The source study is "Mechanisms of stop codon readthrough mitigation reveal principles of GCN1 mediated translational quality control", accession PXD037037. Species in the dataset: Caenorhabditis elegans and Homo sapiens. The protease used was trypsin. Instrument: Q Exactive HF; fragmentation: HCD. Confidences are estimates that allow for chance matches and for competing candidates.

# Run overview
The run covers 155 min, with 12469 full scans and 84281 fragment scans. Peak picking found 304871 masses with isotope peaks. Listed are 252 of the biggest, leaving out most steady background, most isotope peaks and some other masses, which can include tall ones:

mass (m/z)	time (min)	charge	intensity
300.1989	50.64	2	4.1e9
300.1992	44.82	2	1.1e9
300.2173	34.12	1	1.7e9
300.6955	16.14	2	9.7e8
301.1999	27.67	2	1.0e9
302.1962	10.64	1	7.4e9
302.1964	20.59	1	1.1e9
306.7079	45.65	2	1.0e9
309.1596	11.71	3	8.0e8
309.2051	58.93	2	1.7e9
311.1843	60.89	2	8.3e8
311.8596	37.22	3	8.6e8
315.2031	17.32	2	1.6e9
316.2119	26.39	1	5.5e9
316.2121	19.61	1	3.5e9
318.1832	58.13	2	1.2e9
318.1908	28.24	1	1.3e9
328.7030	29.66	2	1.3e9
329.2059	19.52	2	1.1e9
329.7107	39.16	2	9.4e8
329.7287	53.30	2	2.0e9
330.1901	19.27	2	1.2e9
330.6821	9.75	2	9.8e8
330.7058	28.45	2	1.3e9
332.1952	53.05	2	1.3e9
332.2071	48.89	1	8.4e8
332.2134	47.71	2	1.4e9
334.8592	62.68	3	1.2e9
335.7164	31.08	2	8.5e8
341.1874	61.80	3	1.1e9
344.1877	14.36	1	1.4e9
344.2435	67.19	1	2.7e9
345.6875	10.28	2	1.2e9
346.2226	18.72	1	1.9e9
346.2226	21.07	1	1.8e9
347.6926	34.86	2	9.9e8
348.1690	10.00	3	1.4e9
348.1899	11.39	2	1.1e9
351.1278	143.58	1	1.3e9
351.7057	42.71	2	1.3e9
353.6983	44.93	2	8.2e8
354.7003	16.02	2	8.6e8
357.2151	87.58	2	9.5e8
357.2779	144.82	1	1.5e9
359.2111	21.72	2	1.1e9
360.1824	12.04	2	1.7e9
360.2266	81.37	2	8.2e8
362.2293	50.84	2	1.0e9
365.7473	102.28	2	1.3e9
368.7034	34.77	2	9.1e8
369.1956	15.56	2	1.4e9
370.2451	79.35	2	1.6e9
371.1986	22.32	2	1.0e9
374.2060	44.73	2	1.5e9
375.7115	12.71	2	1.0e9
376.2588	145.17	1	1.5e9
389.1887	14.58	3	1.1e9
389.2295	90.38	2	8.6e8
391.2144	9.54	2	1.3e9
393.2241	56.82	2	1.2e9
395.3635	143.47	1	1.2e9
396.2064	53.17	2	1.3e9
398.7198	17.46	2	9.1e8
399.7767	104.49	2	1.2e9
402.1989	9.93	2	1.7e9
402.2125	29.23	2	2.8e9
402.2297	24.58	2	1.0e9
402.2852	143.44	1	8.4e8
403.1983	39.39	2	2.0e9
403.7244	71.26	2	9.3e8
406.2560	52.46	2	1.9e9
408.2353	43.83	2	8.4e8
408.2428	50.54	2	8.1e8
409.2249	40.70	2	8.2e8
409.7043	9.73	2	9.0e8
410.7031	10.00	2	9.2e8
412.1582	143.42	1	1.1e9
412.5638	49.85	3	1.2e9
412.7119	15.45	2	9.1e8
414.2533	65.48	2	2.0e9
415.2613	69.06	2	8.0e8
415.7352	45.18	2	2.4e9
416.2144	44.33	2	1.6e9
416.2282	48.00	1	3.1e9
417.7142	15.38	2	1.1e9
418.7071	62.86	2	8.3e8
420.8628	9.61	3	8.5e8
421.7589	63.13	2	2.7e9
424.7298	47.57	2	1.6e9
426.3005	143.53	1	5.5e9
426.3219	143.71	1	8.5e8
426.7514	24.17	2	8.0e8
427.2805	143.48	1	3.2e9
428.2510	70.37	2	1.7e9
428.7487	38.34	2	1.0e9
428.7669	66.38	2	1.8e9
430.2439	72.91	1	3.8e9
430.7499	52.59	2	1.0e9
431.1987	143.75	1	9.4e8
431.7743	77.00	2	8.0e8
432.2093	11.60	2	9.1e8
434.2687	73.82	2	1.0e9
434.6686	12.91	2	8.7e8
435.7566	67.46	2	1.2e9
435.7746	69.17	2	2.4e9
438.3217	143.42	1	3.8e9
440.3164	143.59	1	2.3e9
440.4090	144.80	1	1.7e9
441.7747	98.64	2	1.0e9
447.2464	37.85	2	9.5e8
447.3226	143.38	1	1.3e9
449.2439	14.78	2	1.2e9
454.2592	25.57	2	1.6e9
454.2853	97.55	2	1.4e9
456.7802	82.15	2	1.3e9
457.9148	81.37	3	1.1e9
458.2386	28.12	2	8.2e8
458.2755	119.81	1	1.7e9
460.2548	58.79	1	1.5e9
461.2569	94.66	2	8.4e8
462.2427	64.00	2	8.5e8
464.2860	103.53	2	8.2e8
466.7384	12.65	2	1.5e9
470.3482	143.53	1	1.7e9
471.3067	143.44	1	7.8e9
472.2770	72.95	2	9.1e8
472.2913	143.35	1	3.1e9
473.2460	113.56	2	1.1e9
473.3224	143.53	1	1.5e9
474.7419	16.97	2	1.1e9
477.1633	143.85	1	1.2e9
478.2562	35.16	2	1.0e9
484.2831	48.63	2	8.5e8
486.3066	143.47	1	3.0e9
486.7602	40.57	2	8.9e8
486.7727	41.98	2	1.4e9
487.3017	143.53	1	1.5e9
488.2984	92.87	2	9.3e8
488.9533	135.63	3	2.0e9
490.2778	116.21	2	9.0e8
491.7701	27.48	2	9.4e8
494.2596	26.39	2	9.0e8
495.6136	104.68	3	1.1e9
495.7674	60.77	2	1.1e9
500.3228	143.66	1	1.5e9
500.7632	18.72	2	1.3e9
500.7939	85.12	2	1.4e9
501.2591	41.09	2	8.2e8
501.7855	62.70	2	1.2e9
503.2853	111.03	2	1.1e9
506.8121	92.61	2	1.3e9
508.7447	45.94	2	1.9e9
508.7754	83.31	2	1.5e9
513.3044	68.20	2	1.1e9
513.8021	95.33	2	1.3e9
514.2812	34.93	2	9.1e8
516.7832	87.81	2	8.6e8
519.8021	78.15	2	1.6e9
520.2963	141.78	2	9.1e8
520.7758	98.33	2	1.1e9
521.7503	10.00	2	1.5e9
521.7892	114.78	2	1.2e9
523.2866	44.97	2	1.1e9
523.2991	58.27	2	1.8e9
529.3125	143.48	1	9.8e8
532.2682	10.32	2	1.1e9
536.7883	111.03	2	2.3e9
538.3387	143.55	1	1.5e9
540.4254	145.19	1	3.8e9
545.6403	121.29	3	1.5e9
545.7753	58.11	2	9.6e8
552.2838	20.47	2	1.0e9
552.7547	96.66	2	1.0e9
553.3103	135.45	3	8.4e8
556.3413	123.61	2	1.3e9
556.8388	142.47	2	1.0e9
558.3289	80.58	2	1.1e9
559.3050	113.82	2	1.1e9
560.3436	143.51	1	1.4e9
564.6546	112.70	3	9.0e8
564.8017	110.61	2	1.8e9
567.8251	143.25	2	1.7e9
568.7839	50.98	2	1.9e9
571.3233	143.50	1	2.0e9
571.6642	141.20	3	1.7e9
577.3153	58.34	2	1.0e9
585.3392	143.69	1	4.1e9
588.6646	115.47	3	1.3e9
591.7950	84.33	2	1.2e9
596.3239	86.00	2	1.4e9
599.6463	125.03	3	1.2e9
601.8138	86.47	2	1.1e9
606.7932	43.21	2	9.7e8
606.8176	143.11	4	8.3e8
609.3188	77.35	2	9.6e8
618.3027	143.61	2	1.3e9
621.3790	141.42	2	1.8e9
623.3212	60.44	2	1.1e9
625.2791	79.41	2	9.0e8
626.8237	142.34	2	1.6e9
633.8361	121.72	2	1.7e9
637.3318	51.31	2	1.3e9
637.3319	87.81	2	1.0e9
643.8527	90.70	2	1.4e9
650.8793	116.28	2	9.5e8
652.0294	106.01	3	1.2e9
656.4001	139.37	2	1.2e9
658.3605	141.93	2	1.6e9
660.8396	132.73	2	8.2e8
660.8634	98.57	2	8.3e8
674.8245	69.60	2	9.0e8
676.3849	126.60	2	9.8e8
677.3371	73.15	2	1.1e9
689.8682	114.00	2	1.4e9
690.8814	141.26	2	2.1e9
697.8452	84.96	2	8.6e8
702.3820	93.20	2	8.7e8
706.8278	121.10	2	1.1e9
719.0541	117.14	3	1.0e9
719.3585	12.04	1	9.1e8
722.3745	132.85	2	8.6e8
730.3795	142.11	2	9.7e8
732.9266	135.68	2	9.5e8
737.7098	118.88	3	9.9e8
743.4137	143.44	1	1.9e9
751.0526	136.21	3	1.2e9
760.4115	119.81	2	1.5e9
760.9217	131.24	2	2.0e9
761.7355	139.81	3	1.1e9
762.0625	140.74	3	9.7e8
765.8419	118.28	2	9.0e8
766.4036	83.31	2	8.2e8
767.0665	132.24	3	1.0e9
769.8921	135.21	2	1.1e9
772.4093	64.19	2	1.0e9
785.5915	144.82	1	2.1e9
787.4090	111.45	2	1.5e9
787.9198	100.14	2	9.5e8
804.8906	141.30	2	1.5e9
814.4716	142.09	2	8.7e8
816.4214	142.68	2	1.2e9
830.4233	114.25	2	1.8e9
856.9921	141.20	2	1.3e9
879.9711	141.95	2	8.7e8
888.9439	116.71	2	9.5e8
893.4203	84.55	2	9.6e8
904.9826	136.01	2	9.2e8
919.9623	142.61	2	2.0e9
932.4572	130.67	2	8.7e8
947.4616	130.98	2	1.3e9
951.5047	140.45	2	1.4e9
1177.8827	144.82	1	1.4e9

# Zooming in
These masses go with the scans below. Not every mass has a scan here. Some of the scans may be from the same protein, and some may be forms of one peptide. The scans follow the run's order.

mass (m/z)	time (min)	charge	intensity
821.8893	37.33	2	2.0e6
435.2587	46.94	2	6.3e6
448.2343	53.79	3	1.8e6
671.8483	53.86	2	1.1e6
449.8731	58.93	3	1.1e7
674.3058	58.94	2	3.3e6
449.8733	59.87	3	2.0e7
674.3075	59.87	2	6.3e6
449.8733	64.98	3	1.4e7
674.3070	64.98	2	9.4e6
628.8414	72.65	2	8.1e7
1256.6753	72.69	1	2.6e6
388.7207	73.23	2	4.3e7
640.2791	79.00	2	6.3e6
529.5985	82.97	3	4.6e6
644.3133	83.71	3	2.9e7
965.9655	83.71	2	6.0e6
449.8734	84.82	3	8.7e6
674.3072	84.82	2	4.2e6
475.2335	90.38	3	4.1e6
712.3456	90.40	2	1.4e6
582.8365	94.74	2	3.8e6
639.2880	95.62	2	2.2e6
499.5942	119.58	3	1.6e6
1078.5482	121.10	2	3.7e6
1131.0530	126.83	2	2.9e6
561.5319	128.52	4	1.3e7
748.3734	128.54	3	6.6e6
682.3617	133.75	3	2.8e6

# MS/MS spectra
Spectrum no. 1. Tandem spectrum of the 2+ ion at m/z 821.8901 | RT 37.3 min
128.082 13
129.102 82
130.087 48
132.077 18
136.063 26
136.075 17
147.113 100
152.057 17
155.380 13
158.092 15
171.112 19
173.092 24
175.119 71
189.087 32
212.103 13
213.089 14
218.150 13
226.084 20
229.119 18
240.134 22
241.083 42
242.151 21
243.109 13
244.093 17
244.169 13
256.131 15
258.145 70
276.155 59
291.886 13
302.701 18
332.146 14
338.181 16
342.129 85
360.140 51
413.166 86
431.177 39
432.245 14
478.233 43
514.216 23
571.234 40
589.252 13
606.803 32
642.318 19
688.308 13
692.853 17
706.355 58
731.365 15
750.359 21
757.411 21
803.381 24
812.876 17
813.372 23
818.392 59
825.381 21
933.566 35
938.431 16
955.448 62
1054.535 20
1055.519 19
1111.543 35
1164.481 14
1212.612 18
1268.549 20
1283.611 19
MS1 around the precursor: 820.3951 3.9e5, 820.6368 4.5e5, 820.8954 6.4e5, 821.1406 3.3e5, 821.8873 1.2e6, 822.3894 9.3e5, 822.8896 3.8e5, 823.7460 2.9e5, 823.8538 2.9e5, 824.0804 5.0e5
Fragment annotation:
m/z 129.102: y1-H2O
m/z 130.087: y1-NH3
m/z 147.113: y1
m/z 173.092: int(TA)
m/z 229.119: int(VE)
m/z 241.083: b2-H2O
m/z 243.109: int(ANG)
m/z 258.145: y2-H2O
m/z 276.155: y2
m/z 332.146: a3
m/z 342.129: b3-H2O
m/z 360.140: b3
m/z 413.166: b4-H2O
m/z 431.177: b4
m/z 432.245: y4
m/z 478.233: y9 2+
m/z 514.216: b5-H2O
m/z 571.234: b6-H2O
m/z 589.252: b6
m/z 606.803: y12 2+
m/z 642.318: y13 2+
m/z 688.308: b7
m/z 692.853: y14 2+
m/z 731.365: y7
m/z 750.359: y15 2+
m/z 812.876: p-H2O 2+
m/z 813.372: p-NH3 2+
m/z 818.392: y8
m/z 825.381: b8
m/z 938.431: y9-NH3
m/z 955.448: y9
m/z 1054.535: y10
m/z 1111.543: y11
m/z 1212.612: y12
m/z 1268.549: b13
m/z 1283.611: y13
Top candidate: [Acetyl]-TDTATGVHSNANGVEK 0.99
Source protein: Alpha,alpha-trehalose-phosphate synthase [UDP-forming] 1 (tps-1, Q7YZT6)

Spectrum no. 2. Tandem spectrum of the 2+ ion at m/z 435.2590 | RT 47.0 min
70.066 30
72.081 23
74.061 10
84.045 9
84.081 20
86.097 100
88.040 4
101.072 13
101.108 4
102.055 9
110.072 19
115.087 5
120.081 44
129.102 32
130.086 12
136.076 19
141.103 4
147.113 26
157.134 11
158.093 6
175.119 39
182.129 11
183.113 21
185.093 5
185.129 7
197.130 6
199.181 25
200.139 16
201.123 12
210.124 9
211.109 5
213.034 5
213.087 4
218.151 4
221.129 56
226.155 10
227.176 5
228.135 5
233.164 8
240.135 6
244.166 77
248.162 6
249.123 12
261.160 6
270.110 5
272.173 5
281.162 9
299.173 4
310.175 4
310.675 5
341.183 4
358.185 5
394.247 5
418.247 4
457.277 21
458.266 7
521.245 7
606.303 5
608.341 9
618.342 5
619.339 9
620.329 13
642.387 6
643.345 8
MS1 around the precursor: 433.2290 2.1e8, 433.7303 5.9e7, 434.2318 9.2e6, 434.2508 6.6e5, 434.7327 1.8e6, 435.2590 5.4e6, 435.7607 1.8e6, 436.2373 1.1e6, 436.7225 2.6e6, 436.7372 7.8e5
Fragment annotation:
m/z 70.066: Imm-P
m/z 72.081: Imm-V
m/z 84.045: Imm-Q-NH3
m/z 84.081: Imm-K-NH3
m/z 86.097: Imm-L/I
m/z 88.040: Imm-D
m/z 101.072: a1
m/z 101.108: Imm-K
m/z 129.102: y1-H2O
m/z 130.086: y1-NH3
m/z 147.113: y1
m/z 157.134: int(AI-CO)
m/z 185.093: int(DP-CO)
m/z 185.129: int(AI)
m/z 200.139: a2
m/z 210.124: b2-H2O
m/z 211.109: b2-NH3
m/z 213.087: int(DP)
m/z 226.155: y2-H2O
m/z 228.135: b2
m/z 244.166: y2
m/z 281.162: b3-H2O
m/z 299.173: b3
m/z 341.183: y3-H2O
m/z 394.247: b4-H2O
m/z 458.266: y4
m/z 608.341: b6-H2O
m/z 642.387: y6
Top candidate: QVAIVDPK 0.75 / none of these 0.25
Source protein: Pre-mRNA-processing factor 17 (prp-17, O44729), if the peptide is right

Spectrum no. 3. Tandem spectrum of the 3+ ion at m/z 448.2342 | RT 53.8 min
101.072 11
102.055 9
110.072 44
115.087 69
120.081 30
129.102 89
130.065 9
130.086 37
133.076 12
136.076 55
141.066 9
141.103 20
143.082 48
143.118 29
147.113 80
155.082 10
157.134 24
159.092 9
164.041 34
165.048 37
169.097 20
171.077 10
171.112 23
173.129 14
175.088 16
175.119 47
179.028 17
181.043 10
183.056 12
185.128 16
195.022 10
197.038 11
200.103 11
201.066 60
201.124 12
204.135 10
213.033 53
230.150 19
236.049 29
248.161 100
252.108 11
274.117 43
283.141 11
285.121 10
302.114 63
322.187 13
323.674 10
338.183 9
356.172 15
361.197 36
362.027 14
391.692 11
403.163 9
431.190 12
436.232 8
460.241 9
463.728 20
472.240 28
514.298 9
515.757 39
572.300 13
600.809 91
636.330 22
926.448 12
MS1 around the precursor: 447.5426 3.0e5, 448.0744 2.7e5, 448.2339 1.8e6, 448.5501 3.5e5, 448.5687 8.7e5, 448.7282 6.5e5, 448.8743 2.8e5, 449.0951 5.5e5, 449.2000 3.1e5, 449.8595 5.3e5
Fragment annotation:
m/z 102.055: Imm-E
m/z 115.087: a2
m/z 143.082: b2
m/z 159.092: Imm-W
m/z 175.119: y1
m/z 200.103: b3
m/z 323.674: y4 2+
m/z 361.197: y2
m/z 463.728: y7-NH3 2+
m/z 472.240: y7 2+
m/z 515.757: y8 2+
m/z 572.300: y9 2+
m/z 600.809: y10 2+
m/z 636.330: y11 2+
m/z 926.448: y7-NH3
Top candidate: AAGLSPAEREWR 0.99
Source protein: NADH dehydrogenase [ubiquinone] 1 beta subcomplex subunit 6 (ndub-6, Q23597)

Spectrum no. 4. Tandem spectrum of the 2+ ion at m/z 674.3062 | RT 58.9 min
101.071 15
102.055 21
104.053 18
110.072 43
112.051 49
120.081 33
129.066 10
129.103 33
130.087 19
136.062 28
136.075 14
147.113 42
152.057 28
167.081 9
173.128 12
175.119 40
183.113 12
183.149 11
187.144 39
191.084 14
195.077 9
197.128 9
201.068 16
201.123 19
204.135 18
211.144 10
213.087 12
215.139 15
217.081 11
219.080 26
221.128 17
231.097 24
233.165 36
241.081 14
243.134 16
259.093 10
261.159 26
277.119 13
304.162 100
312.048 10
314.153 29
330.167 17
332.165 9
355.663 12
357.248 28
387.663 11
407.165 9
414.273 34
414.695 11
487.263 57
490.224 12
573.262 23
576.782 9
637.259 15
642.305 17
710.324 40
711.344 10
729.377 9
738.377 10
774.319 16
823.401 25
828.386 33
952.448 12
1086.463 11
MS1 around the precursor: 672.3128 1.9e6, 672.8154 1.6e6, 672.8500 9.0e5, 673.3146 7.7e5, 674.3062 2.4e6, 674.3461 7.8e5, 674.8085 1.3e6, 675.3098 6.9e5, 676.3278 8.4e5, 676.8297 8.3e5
Fragment annotation:
m/z 102.055: Imm-E
m/z 104.053: Imm-M
m/z 110.072: Imm-H
m/z 175.119: y1
m/z 191.084: a2
m/z 201.068: b2-H2O
m/z 219.080: b2
m/z 304.162: y2
m/z 314.153: b3-H2O
m/z 330.167: int(SLE)
m/z 332.165: b3
m/z 355.663: y6-CH4SO 2+
m/z 387.663: y6 2+
m/z 490.224: y4
m/z 573.262: y5-CH4SO
m/z 637.259: y5
m/z 642.305: p-CH4SO 2+
m/z 710.324: y6-CH4SO
m/z 711.344: b6
m/z 774.319: y6
m/z 823.401: y7-CH4SO
m/z 952.448: y8-CH4SO
Top candidate: MSLELHM[Oxidation]ADER 0.99
Source protein: NADH dehydrogenase [ubiquinone] 1 beta subcomplex subunit 6 (ndub-6, Q23597)

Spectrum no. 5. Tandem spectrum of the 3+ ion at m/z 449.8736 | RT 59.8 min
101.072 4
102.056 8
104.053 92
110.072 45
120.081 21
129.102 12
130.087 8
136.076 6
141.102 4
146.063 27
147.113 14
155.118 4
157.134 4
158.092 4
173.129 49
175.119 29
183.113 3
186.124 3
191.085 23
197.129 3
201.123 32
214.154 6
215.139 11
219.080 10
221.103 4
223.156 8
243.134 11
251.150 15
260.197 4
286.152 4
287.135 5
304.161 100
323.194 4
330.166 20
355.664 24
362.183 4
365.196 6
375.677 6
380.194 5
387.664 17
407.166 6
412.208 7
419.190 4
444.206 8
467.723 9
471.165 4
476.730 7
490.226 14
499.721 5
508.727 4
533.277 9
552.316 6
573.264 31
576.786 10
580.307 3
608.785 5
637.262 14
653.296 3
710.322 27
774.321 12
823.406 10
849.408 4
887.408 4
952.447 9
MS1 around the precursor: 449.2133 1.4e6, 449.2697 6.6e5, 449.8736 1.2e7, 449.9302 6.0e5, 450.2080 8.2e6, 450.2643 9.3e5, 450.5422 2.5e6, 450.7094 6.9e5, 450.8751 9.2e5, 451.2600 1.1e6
The same neutral mass as scan 4, at another charge. Shared peaks include scan 4's b2, y1, y2, y4, y5, y6 and y6 2+.
Fragment annotation:
m/z 102.056: Imm-E
m/z 104.053: Imm-M
m/z 110.072: Imm-H
m/z 158.092: y1-NH3
m/z 173.129: int(SL-CO)
m/z 175.119: y1
m/z 183.113: int(SL-H2O)
m/z 191.085: a2
m/z 201.123: int(SL)
m/z 215.139: int(LE-CO)
m/z 219.080: b2
m/z 223.156: int(LH-CO)
m/z 243.134: int(LE)
m/z 251.150: int(LH)
m/z 286.152: y2-H2O
m/z 287.135: y2-NH3
m/z 304.161: y2
m/z 330.166: int(SLE)
m/z 355.664: y6-CH4SO 2+
m/z 362.183: int(ELH-H2O)
m/z 380.194: int(ELH)
m/z 387.664: y6 2+
m/z 412.208: y7-CH4SO 2+
m/z 419.190: y3
m/z 444.206: y7 2+
m/z 471.165: int(HM[Oxidation]AD)
m/z 476.730: y8-CH4SO 2+
m/z 490.226: y4
m/z 499.721: y8-H2O 2+
m/z 508.727: y8 2+
m/z 573.264: y5-CH4SO
m/z 576.786: y10-CH4SO 2+
m/z 608.785: y10 2+
m/z 637.262: y5
m/z 710.322: y6-CH4SO
m/z 774.321: y6
m/z 823.406: y7-CH4SO
m/z 887.408: y7
m/z 952.447: y8-CH4SO
Top candidate: MSLELHM[Oxidation]ADER 0.99
Source protein: NADH dehydrogenase [ubiquinone] 1 beta subcomplex subunit 6 (ndub-6, Q23597)

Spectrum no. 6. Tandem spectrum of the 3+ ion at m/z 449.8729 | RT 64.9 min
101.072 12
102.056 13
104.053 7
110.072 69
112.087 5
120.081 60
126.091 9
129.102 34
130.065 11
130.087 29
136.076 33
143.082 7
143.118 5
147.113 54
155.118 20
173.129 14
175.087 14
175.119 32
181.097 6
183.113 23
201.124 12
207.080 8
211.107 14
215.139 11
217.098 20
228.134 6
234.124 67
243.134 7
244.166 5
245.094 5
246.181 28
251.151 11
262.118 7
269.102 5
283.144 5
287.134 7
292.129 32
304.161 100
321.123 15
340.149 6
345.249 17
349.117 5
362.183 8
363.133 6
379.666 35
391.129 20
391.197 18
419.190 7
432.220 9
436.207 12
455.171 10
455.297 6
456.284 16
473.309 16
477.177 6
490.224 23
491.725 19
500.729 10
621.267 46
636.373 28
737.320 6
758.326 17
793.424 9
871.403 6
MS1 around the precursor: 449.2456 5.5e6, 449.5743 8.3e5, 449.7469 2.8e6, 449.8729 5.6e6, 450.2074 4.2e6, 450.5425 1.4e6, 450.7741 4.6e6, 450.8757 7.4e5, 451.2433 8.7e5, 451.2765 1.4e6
The same neutral mass as scan 4, in a different charge state, but 6 min later. A modification may sit on another residue here, which would move the fragments between the two sites. Shared peaks include scan 4's y1, y2 and y4.
Fragment annotation:
m/z 102.056: Imm-E
m/z 104.053: Imm-M
m/z 110.072: Imm-H
m/z 112.087: Imm-R-NH3
m/z 175.119: y1
m/z 207.080: a2
m/z 287.134: y2-NH3
m/z 304.161: y2
m/z 379.666: y6 2+
m/z 419.190: y3
m/z 436.207: y7 2+
m/z 455.171: int(HMAD)
m/z 490.224: y4
m/z 491.725: y8-H2O 2+
m/z 500.729: y8 2+
m/z 621.267: y5
m/z 758.326: y6
m/z 871.403: y7
Top candidate: M[Oxidation]SLELHMADER 0.99
Source protein: NADH dehydrogenase [ubiquinone] 1 beta subcomplex subunit 6 (ndub-6, Q23597)

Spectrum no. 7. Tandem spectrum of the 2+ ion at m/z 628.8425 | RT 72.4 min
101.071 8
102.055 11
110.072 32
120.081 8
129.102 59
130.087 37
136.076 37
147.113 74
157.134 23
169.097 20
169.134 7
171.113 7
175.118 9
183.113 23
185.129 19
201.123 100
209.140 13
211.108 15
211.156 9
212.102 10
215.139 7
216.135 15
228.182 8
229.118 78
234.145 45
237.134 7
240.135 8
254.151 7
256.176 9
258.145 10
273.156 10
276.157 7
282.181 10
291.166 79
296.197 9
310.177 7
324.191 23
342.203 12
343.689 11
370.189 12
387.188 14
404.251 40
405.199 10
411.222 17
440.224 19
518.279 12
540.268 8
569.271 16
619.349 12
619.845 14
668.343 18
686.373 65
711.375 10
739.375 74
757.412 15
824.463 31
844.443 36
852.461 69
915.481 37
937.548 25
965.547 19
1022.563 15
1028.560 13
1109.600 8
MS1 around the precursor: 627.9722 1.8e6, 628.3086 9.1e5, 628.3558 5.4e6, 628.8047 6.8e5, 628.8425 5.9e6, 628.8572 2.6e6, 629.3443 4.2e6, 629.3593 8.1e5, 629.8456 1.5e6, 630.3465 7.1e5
Fragment annotation:
m/z 102.055: a1
m/z 129.102: y1-H2O
m/z 130.087: y1-NH3
m/z 147.113: y1
m/z 157.134: int(IA-CO)
m/z 169.097: int(AP)
m/z 185.129: int(IA)
m/z 201.123: a2
m/z 211.108: b2-H2O
m/z 229.118: b2
m/z 240.135: int(APA)
m/z 258.145: y2-H2O
m/z 276.157: y2
m/z 282.181: int(PAI)
m/z 324.191: b3-H2O
m/z 342.203: b3
m/z 343.689: y6 2+
m/z 387.188: y3-H2O
m/z 405.199: y3
m/z 411.222: int(PAIE)
m/z 518.279: y4
m/z 540.268: int(PAIEE)
m/z 686.373: y6
m/z 757.412: y7
m/z 844.443: y8
m/z 915.481: y9
m/z 1028.560: y10
Top candidate: EVIASAPAIEEK 0.99
Source protein: NADH dehydrogenase [ubiquinone] 1 beta subcomplex subunit 6 (ndub-6, Q23597)

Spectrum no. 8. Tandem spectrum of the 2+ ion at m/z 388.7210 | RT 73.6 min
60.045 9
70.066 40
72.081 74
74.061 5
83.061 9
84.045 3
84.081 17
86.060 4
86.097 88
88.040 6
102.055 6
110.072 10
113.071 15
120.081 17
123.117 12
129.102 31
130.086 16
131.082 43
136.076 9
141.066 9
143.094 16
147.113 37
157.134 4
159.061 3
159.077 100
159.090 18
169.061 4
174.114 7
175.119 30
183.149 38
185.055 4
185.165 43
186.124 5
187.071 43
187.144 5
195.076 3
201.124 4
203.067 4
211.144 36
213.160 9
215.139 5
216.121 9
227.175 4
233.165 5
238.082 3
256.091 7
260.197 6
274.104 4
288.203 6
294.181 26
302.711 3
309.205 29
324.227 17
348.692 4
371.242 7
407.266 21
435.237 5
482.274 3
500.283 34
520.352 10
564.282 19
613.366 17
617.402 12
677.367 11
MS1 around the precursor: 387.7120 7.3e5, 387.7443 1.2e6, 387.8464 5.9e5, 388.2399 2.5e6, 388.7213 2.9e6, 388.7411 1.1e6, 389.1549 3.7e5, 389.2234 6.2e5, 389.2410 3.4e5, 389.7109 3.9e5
Fragment annotation: none
Top candidate: not identified

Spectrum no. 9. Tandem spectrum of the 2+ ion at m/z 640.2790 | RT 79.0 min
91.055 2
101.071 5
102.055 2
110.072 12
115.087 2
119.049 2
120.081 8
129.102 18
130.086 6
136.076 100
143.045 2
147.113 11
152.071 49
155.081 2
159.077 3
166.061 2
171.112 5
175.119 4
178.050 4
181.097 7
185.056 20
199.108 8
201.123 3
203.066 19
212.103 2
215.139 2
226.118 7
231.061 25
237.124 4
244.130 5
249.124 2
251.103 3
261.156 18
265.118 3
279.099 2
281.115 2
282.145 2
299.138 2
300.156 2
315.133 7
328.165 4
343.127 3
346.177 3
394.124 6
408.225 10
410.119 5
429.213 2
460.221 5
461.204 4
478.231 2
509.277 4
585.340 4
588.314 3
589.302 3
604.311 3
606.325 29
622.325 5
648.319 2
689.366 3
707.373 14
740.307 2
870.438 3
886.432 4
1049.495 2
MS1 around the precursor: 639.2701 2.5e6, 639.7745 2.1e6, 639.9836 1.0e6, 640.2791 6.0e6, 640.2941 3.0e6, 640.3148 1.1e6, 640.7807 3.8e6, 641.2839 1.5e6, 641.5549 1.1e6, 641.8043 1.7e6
Fragment annotation: none
Top candidate: unidentified

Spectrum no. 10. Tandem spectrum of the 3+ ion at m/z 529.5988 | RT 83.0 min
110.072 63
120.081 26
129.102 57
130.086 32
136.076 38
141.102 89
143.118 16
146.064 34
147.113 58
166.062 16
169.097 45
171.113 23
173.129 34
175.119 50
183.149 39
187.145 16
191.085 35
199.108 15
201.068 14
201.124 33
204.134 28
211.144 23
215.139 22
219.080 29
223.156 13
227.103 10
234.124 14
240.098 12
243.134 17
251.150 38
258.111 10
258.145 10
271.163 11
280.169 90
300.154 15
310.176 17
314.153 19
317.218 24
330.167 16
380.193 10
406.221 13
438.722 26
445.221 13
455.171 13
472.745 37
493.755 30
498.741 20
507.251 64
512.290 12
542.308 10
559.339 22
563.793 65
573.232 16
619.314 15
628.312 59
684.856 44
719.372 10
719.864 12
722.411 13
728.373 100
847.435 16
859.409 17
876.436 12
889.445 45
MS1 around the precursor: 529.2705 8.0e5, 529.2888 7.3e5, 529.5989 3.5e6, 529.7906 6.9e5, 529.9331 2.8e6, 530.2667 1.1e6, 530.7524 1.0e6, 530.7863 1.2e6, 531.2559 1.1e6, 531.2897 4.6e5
Compared with scan 5, the neutral mass is about 239.18 Da heavier. Shared peaks include scan 5's b2 and y1. Shifted by that mass, divided by the ion's charge: that scan's y5 to 876.436 (y7 here), y6 2+ to 507.251 (y8 2+ here), y7 2+ to 563.793 (y9 2+ here), y8 2+ to 628.312 (y10 2+ here), y10 2+ to 728.373 (y12 2+ here).
Fragment annotation:
m/z 110.072: Imm-H
m/z 173.129: int(SL-CO)
m/z 175.119: y1
m/z 191.085: a2
m/z 201.068: b2-H2O
m/z 201.124: int(SL)
m/z 215.139: int(LE-CO)
m/z 219.080: b2
m/z 223.156: int(LH-CO)
m/z 243.134: int(LE)
m/z 251.150: int(LH)
m/z 271.163: y4-H2O 2+
m/z 280.169: y4 2+
m/z 314.153: b3-H2O
m/z 330.167: int(SLE)
m/z 380.193: int(ELH)
m/z 438.722: y7 2+
m/z 455.171: int(HMAD)
m/z 498.741: y8-NH3 2+
m/z 507.251: y8 2+
m/z 542.308: y4-NH3
m/z 563.793: y9 2+
m/z 619.314: y10-H2O 2+
m/z 628.312: y10 2+
m/z 684.856: y11 2+
m/z 719.372: y12-H2O 2+
m/z 719.864: y12-NH3 2+
m/z 728.373: y12 2+
m/z 859.409: y7-NH3
m/z 876.436: y7
Top candidate: MSLELHMADERVR 0.99
Source protein: NADH dehydrogenase [ubiquinone] 1 beta subcomplex subunit 6 (ndub-6, Q23597)

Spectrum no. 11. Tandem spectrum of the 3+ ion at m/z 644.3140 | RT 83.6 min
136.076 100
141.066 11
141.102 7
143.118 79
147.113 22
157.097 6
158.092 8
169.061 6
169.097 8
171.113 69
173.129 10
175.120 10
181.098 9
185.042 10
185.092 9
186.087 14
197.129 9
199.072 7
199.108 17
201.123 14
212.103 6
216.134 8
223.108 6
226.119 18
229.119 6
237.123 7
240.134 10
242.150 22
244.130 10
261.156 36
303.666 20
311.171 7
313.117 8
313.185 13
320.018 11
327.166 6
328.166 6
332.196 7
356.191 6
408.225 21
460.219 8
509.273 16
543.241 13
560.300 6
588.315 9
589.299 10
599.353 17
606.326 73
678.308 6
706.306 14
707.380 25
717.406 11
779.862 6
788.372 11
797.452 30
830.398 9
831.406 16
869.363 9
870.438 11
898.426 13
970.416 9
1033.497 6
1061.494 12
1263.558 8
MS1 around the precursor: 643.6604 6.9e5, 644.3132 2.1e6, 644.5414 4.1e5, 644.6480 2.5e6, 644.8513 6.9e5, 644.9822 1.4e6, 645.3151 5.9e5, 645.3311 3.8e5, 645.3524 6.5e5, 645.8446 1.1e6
Fragment annotation:
m/z 136.076: Imm-Y
m/z 143.118: a2
m/z 147.113: y1
m/z 157.097: int(PS-CO)
m/z 158.092: int(AN-CO)
m/z 171.113: b2
m/z 181.098: int(TP-H2O)
m/z 185.092: int(PS)
m/z 186.087: int(AN)
m/z 199.108: int(TP)
m/z 212.103: int(NP)
m/z 216.134: int(SK)
m/z 242.150: b3
m/z 244.130: y2-NH3
m/z 261.156: y2
m/z 303.666: y5 2+
m/z 313.185: int(PSK)
m/z 356.191: b4
m/z 408.225: y3
m/z 460.219: int(PTFN)
m/z 509.273: y4
m/z 543.241: int(PSKDD)
m/z 588.315: y5-H2O
m/z 589.299: y5-NH3
m/z 606.326: y5
m/z 706.306: int(PSKDDY)
m/z 707.380: y6
m/z 779.862: y13-NH3 2+
m/z 788.372: y13 2+
m/z 870.438: y7
m/z 898.426: b9
m/z 1033.497: y8
m/z 1061.494: b10
m/z 1263.558: y10
Top candidate: GLANPSKDDYYTPTFNK 0.99
Source protein: NADH dehydrogenase [ubiquinone] 1 beta subcomplex subunit 6 (ndub-6, Q23597)

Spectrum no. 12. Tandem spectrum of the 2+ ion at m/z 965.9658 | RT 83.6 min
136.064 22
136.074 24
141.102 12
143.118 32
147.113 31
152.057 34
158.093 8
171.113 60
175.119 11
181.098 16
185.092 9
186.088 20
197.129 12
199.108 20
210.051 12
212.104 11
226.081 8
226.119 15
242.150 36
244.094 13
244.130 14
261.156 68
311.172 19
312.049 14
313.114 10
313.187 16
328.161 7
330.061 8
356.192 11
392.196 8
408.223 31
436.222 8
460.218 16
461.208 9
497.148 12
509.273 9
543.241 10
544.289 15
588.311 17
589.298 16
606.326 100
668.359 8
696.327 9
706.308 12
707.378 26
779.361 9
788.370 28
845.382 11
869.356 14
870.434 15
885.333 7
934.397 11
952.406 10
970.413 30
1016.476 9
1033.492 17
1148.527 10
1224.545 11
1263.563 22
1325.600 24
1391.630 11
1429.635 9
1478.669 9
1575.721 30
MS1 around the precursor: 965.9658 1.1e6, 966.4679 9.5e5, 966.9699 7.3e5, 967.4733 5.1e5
Same neutral mass as scan 11, at another charge and at about the same time. Shared peaks include scan 11's y3, y4, y5, y6, y7, y8, y10 and y13 2+.
Fragment annotation:
m/z 136.074: Imm-Y
m/z 143.118: a2
m/z 147.113: y1
m/z 158.093: int(AN-CO)
m/z 171.113: b2
m/z 181.098: int(TP-H2O)
m/z 185.092: int(PS)
m/z 186.088: int(AN)
m/z 199.108: int(TP)
m/z 212.104: int(NP)
m/z 242.150: b3
m/z 244.130: y2-NH3
m/z 261.156: y2
m/z 313.187: int(PSK)
m/z 356.192: b4
m/z 408.223: y3
m/z 436.222: b5-NH3
m/z 460.218: int(PTFN)
m/z 509.273: y4
m/z 543.241: int(PSKDD)
m/z 588.311: y5-H2O
m/z 589.298: y5-NH3
m/z 606.326: y5
m/z 696.327: y11 2+
m/z 706.308: int(PSKDDY)
m/z 707.378: y6
m/z 779.361: y13-H2O 2+
m/z 788.370: y13 2+
m/z 845.382: y14 2+
m/z 870.434: y7
m/z 1016.476: y8-NH3
m/z 1033.492: y8
m/z 1148.527: y9
m/z 1224.545: b11
m/z 1263.563: y10
m/z 1325.600: b12
m/z 1391.630: y11
m/z 1478.669: y12
m/z 1575.721: y13
Top candidate: GLANPSKDDYYTPTFNK 0.99
Source protein: NADH dehydrogenase [ubiquinone] 1 beta subcomplex subunit 6 (ndub-6, Q23597)

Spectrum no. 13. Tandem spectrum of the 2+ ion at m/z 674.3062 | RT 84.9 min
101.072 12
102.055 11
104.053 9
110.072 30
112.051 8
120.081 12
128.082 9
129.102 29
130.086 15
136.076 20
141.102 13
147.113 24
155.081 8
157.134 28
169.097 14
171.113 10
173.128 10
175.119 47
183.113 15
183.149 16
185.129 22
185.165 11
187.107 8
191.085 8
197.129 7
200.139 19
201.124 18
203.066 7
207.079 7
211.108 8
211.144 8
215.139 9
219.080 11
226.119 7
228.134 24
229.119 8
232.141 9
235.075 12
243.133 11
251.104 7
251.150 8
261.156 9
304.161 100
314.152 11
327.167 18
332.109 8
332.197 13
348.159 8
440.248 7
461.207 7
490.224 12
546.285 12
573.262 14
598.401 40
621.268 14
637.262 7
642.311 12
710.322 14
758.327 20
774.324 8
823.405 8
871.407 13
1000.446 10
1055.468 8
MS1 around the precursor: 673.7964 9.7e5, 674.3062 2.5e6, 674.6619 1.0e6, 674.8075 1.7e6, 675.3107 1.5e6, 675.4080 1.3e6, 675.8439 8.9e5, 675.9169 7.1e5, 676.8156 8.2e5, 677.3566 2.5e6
The same precursor as scan 4, but 26 min later. A modification may sit on another residue here, which would move the fragments between the two sites. Recurring here: that scan's y1, y2 and y4.
Fragment annotation:
m/z 102.055: Imm-E
m/z 104.053: Imm-M
m/z 110.072: Imm-H
m/z 175.119: y1
m/z 207.079: a2
m/z 235.075: b2
m/z 304.161: y2
m/z 348.159: b3
m/z 490.224: y4
m/z 621.268: y5
m/z 758.327: y6
m/z 871.407: y7
m/z 1000.446: y8
Top candidate: M[Oxidation]SLELHMADER 0.99
Source protein: NADH dehydrogenase [ubiquinone] 1 beta subcomplex subunit 6 (ndub-6, Q23597)

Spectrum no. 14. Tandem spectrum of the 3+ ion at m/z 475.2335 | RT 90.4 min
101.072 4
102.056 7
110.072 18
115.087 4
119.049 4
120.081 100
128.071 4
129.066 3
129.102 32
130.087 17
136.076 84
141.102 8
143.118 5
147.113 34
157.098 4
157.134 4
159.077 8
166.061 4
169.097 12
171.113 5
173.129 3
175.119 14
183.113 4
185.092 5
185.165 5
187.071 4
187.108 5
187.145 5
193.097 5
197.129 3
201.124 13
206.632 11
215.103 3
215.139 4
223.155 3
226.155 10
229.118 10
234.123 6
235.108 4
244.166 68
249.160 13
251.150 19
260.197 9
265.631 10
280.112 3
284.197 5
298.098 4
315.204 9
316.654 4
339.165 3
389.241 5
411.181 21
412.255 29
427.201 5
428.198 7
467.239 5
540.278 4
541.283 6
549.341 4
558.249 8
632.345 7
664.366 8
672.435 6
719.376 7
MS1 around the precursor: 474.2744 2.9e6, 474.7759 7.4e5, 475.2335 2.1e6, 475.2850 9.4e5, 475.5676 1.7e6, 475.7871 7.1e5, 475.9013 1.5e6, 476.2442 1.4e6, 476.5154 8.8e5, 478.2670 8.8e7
Fragment annotation:
m/z 110.072: Imm-H
m/z 120.081: Imm-F
m/z 129.102: y1-H2O
m/z 130.087: y1-NH3
m/z 136.076: Imm-Y
m/z 141.102: int(PA-CO)
m/z 147.113: y1
m/z 169.097: int(PA)
m/z 206.632: y4 2+
m/z 223.155: a2
m/z 226.155: y2-H2O
m/z 235.108: int(FS)
m/z 244.166: y2
m/z 251.150: b2
m/z 298.098: int(HC[Carbamidomethyl])
m/z 315.204: y3
m/z 411.181: b3
m/z 412.255: y4
m/z 558.249: b4
m/z 632.345: y6
m/z 719.376: y7
Top candidate: LHC[Carbamidomethyl]FFSGYPAPK 0.99
Source protein: Neuroglian (sax-7, Q53U87)

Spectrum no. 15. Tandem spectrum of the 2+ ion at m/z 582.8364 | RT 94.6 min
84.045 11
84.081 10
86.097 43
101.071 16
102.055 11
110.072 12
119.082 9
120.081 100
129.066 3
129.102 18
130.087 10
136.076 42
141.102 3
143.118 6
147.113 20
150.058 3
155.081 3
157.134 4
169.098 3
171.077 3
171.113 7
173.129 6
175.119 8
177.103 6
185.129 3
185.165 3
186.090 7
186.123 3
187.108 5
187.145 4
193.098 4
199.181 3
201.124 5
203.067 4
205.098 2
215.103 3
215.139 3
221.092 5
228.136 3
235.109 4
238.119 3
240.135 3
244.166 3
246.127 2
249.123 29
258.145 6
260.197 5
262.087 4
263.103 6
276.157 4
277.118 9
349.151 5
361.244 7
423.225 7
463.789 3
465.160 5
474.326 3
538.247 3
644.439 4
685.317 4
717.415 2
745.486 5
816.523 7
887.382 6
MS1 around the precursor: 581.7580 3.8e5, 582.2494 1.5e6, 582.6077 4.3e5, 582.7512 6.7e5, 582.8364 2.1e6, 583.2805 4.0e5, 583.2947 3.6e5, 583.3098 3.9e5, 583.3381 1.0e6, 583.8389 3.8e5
Fragment annotation:
m/z 84.045: Imm-Q-NH3
m/z 84.081: Imm-K-NH3
m/z 86.097: Imm-L/I
m/z 101.071: Imm-Q
m/z 129.102: y1-H2O
m/z 130.087: y1-NH3
m/z 136.076: Imm-Y
m/z 147.113: y1
m/z 193.098: a2
m/z 221.092: b2
m/z 260.197: y2
m/z 349.151: b3
m/z 361.244: y3
m/z 463.789: y9-H2O 2+
m/z 474.326: y4
m/z 644.439: y6
m/z 745.486: y7
m/z 816.523: y8
Top candidate: YGQATGLITLK 0.99
Source protein: Neuroglian (sax-7, Q53U87)
Apparently also in the isolation window: FESDFDFEK (2+), giving y2 276.157, b2 277.118, y3 423.225, y4 538.247, y5 685.317, y7 887.382

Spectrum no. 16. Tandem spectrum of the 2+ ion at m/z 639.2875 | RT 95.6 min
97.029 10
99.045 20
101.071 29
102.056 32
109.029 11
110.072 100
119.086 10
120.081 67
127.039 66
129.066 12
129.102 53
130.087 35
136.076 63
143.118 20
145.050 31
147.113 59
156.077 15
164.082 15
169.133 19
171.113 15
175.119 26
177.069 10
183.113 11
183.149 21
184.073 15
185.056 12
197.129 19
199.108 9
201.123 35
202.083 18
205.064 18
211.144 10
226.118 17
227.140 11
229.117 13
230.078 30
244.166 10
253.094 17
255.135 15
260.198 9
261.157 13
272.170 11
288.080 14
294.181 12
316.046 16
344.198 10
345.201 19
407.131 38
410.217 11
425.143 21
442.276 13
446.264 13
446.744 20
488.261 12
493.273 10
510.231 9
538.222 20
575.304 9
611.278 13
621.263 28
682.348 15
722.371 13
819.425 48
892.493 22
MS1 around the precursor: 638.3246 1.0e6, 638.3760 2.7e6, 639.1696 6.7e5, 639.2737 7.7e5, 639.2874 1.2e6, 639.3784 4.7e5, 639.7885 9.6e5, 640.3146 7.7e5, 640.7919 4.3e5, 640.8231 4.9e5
Fragment annotation:
m/z 102.056: Imm-E
m/z 120.081: Imm-F
m/z 129.102: y1-H2O
m/z 130.087: y1-NH3
m/z 147.113: y1
m/z 202.083: a2
m/z 230.078: b2
m/z 260.198: y2
m/z 410.217: y7 2+
m/z 446.264: y4
m/z 575.304: y5
m/z 722.371: y6
m/z 819.425: y7
Top candidate: NDNDPFEDALK 0.99
Source protein: Alpha,alpha-trehalose-phosphate synthase [UDP-forming] 1 (tps-1, Q7YZT6)

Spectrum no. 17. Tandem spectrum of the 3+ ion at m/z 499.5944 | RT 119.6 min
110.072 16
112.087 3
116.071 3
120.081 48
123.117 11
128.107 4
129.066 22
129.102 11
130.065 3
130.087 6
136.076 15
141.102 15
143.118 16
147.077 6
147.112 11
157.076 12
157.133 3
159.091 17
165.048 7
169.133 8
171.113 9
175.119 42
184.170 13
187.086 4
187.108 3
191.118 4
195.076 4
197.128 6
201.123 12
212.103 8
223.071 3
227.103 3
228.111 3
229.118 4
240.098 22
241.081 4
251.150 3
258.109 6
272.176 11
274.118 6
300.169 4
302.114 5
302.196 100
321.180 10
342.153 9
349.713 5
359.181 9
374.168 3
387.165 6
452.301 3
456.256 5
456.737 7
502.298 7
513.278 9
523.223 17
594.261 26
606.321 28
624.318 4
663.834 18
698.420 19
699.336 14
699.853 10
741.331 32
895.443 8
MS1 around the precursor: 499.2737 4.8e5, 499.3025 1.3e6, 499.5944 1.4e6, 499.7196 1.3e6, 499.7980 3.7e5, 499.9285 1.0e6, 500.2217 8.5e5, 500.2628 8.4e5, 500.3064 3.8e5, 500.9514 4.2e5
Fragment annotation:
m/z 112.087: Imm-R-NH3
m/z 120.081: Imm-F
m/z 136.076: Imm-Y
m/z 143.118: a2
m/z 159.091: Imm-W
m/z 171.113: b2
m/z 175.119: y1
m/z 321.180: y4 2+
m/z 456.737: y7 2+
m/z 513.278: y8 2+
m/z 606.321: y9 2+
m/z 624.318: b6-H2O
m/z 663.834: y10 2+
m/z 895.443: y7-NH3
Top candidate: VADWIGVDRFYR 0.99
Source protein: Eukaryotic translation initiation factor 3 subunit D (eif-3.D, P30642)

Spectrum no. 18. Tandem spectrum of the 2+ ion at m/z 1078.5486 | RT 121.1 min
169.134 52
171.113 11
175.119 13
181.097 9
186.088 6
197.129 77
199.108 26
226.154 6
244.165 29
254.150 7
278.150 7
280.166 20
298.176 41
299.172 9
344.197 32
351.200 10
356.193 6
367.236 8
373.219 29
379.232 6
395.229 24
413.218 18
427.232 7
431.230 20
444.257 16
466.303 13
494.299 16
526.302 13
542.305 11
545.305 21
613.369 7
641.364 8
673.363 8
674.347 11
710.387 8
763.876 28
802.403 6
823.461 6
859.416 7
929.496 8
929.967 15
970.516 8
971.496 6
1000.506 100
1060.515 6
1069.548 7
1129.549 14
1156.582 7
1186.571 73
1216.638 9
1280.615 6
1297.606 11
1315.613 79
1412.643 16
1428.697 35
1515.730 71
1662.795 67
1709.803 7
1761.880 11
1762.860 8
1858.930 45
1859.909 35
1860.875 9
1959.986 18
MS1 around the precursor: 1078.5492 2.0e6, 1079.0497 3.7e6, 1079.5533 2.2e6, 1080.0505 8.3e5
Fragment annotation:
m/z 169.134: a2
m/z 171.113: int(PT-CO)
m/z 175.119: y1
m/z 181.097: int(PT-H2O)
m/z 197.129: b2
m/z 199.108: int(PT)
m/z 280.166: b3-H2O
m/z 298.176: b3
m/z 344.197: int(PVF)
m/z 356.193: y3-NH3
m/z 367.236: a4
m/z 373.219: y3
m/z 395.229: b4
m/z 427.232: y4-NH3
m/z 431.230: int(PVFS)
m/z 444.257: y4
m/z 466.303: a5
m/z 494.299: b5
m/z 545.305: y5
m/z 613.369: a6
m/z 641.364: b6
m/z 674.347: y6
m/z 710.387: b7-H2O
m/z 802.403: y7
m/z 929.967: y17 2+
m/z 970.516: b9
m/z 1000.506: y9
m/z 1069.548: p-H2O 2+
m/z 1129.549: y10
m/z 1156.582: b11
m/z 1186.571: y11
m/z 1297.606: y12-H2O
m/z 1315.613: y12
m/z 1428.697: y13
m/z 1515.730: y14
m/z 1662.795: y15
m/z 1761.880: y16
m/z 1858.930: y17
Top candidate: VPTPVFSIEGEPTQETAPTR 0.99
Source protein: Alpha,alpha-trehalose-phosphate synthase [UDP-forming] 1 (tps-1, Q7YZT6)

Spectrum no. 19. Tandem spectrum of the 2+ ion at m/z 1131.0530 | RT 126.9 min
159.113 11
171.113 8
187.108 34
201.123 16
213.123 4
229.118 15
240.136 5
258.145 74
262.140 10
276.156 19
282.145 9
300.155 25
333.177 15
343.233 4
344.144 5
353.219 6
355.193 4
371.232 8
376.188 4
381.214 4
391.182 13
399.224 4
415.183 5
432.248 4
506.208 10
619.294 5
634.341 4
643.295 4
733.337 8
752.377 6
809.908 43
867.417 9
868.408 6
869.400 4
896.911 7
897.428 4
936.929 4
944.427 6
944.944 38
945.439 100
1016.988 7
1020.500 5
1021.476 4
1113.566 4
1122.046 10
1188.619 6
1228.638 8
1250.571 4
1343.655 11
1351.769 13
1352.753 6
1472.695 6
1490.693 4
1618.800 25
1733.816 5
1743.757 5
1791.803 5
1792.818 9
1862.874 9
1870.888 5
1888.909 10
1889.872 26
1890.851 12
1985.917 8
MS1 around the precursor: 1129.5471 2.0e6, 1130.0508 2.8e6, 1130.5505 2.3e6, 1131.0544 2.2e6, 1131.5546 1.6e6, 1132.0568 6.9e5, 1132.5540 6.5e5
Fragment annotation:
m/z 171.113: int(VA)
m/z 201.123: a2
m/z 229.118: b2
m/z 258.145: y2-H2O
m/z 276.156: y2
m/z 282.145: b3-H2O
m/z 300.155: b3
m/z 344.144: int(VED)
m/z 381.214: b4-H2O
m/z 391.182: y3
m/z 399.224: b4
m/z 415.183: int(AVED)
m/z 506.208: y4
m/z 619.294: y5
m/z 643.295: b6
m/z 733.337: y6
m/z 752.377: y13-H2O 2+
m/z 809.908: y14 2+
m/z 867.417: y15 2+
m/z 869.400: b8-H2O
m/z 1016.988: y18 2+
m/z 1122.046: p-H2O 2+
m/z 1188.619: y10
m/z 1618.800: y14
m/z 1733.816: y15
m/z 1862.874: y16
m/z 1870.888: b17
m/z 1985.917: b18
Top candidate: EVAVEDPFADRVTVNLDDEK 0.99
Source protein: Neuroglian (sax-7, Q53U87)

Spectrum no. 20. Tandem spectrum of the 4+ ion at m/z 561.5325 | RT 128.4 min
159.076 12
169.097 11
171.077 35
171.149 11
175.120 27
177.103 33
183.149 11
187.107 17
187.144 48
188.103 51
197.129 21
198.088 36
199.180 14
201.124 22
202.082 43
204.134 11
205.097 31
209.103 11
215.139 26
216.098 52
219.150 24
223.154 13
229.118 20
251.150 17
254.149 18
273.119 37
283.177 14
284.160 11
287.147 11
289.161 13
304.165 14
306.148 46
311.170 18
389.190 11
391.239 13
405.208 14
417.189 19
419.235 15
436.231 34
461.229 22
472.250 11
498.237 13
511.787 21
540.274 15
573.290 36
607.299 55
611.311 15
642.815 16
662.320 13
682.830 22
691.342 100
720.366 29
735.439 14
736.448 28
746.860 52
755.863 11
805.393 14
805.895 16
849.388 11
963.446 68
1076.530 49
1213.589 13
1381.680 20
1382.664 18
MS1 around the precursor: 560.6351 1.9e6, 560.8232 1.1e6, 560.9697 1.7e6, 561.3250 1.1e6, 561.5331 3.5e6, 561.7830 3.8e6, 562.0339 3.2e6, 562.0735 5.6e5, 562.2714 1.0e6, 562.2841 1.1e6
Fragment annotation:
m/z 159.076: int(TG)
m/z 169.097: int(PA)
m/z 175.120: y1
m/z 177.103: int(GF-CO)
m/z 187.144: int(TL-CO)
m/z 188.103: a2
m/z 197.129: int(TL-H2O)
m/z 198.088: b2-H2O
m/z 201.124: int(VE-CO)
m/z 205.097: int(GF)
m/z 209.103: int(AH)
m/z 215.139: int(TL)
m/z 216.098: b2
m/z 223.154: int(HL-CO)
m/z 229.118: int(VE)
m/z 251.150: int(HL)
m/z 287.147: y4 2+
m/z 289.161: y2
m/z 304.165: int(GFV)
m/z 306.148: int(TGF)
m/z 311.170: b3-H2O
m/z 436.231: y3
m/z 461.229: y11 3+
m/z 573.290: y4
m/z 607.299: y9 2+
m/z 642.815: y10 2+
m/z 682.830: y11-NH3 2+
m/z 691.342: y11 2+
m/z 720.366: y5
m/z 746.860: y12-H2O 2+
m/z 755.863: y12 2+
m/z 805.393: y13 2+
m/z 805.895: y13 2+ iso1
m/z 963.446: y7
m/z 1076.530: y8
m/z 1213.589: y9
m/z 1381.680: y11
Top candidate: NTLTGFVEPAHLNEFHFNR 0.99
Source protein: Pre-mRNA-processing factor 17 (prp-17, O44729)

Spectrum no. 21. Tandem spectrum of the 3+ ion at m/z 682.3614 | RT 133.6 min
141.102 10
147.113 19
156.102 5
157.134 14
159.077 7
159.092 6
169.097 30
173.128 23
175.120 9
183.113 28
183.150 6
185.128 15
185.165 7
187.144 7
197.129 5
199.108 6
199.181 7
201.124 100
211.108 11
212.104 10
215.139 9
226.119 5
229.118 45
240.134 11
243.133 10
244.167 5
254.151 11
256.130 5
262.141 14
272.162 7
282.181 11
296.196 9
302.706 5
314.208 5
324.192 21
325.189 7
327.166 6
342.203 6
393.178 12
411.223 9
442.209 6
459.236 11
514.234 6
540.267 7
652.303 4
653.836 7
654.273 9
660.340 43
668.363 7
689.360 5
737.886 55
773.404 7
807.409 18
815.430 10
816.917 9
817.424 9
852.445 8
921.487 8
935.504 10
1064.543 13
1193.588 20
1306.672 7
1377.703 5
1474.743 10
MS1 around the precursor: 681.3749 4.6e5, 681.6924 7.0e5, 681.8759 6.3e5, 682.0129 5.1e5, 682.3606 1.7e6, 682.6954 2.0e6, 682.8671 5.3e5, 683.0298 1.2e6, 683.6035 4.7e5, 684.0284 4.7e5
Compared with scan 7, the neutral mass is about 788.39 Da heavier. Shared peaks include scan 7's b2, b3 and y1. Moved by the same mass, divided by the ion's charge: that scan's y2 to 1064.543 (y9 here), y3 to 1193.588 (y10 here), y4 to 1306.672 (y11 here), y6 2+ to 737.886 (y13 2+ here).
Fragment annotation:
m/z 141.102: int(AP-CO)
m/z 147.113: y1
m/z 157.134: int(IA-CO)
m/z 159.077: int(AS)
m/z 169.097: int(AP)
m/z 185.128: int(IA)
m/z 201.124: a2
m/z 211.108: b2-H2O
m/z 215.139: int(IE-CO)
m/z 229.118: b2
m/z 240.134: int(APA)
m/z 243.133: int(IE)
m/z 254.151: int(IAS-H2O)
m/z 256.130: int(SAP)
m/z 262.141: y2
m/z 272.162: int(IAS)
m/z 282.181: int(PAI)
m/z 314.208: a3
m/z 324.192: b3-H2O
m/z 327.166: int(ASAP)
m/z 342.203: b3
m/z 393.178: y3
m/z 411.223: int(PAIE)
m/z 514.234: int(PGLMD)
m/z 540.267: int(PAIEE)
m/z 653.836: y11 2+
m/z 660.340: y6
m/z 668.363: b7
m/z 689.360: y12 2+
m/z 737.886: y13 2+
m/z 773.404: y14 2+
m/z 807.409: y7
m/z 816.917: y15 2+
m/z 817.424: y15 2+ iso1
m/z 852.445: y16 2+
m/z 935.504: y8
m/z 1064.543: y9
m/z 1193.588: y10
m/z 1306.672: y11
m/z 1377.703: y12
Top candidate: EVIASAPAIEEKFPGLMDK 0.99
Source protein: NADH dehydrogenase [ubiquinone] 1 beta subcomplex subunit 6 (ndub-6, Q23597)

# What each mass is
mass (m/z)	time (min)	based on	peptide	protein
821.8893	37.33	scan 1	[Acetyl]-TDTATGVHSNANGVEK	tps-1
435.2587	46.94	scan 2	QVAIVDPK (uncertain)	prp-17, if the peptide is right
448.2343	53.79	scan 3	AAGLSPAEREWR	ndub-6
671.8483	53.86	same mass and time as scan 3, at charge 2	AAGLSPAEREWR	ndub-6
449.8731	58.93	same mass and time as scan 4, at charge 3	MSLELHM[Oxidation]ADER	ndub-6
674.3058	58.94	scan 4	MSLELHM[Oxidation]ADER	ndub-6
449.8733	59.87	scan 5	MSLELHM[Oxidation]ADER	ndub-6
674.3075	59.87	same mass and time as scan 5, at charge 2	MSLELHM[Oxidation]ADER	ndub-6
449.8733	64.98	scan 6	M[Oxidation]SLELHMADER	ndub-6
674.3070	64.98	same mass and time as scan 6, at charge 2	M[Oxidation]SLELHMADER	ndub-6
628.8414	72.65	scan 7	EVIASAPAIEEK	ndub-6
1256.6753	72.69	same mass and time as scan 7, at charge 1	EVIASAPAIEEK	ndub-6
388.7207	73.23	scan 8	no label	-
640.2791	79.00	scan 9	no label	-
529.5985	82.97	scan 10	MSLELHMADERVR	ndub-6
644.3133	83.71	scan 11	GLANPSKDDYYTPTFNK	ndub-6
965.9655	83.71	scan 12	GLANPSKDDYYTPTFNK	ndub-6
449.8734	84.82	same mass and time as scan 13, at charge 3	M[Oxidation]SLELHMADER	ndub-6
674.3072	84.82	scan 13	M[Oxidation]SLELHMADER	ndub-6
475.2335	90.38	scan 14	LHC[Carbamidomethyl]FFSGYPAPK	sax-7
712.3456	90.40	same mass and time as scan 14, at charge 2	LHC[Carbamidomethyl]FFSGYPAPK	sax-7
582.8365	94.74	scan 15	YGQATGLITLK	sax-7
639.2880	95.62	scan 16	NDNDPFEDALK	tps-1
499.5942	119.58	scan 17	VADWIGVDRFYR	eif-3.D
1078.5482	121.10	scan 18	VPTPVFSIEGEPTQETAPTR	tps-1
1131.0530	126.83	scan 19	EVAVEDPFADRVTVNLDDEK	sax-7
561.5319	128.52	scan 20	NTLTGFVEPAHLNEFHFNR	prp-17
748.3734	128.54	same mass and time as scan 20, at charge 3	NTLTGFVEPAHLNEFHFNR	prp-17
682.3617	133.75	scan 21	EVIASAPAIEEKFPGLMDK	ndub-6

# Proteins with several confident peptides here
- Scans 1, 16 and 18: 3 peptides of Alpha,alpha-trehalose-phosphate synthase [UDP-forming] 1 (tps-1, Q7YZT6). These scans cover residues 2-37 and 46-56 of its 1331 residues.
- Scans 3, 4, 5, 6, 7, 10, 11, 12, 13 and 21: 6 peptides of NADH dehydrogenase [ubiquinone] 1 beta subcomplex subunit 6 (ndub-6, Q23597). These scans cover residues 41-65 and 161-196 of its 210 residues.
- Scans 14, 15 and 19: 3 peptides of Neuroglian (sax-7, Q53U87). These scans cover residues 273-284, 523-533 and 806-825 of its 1331 residues.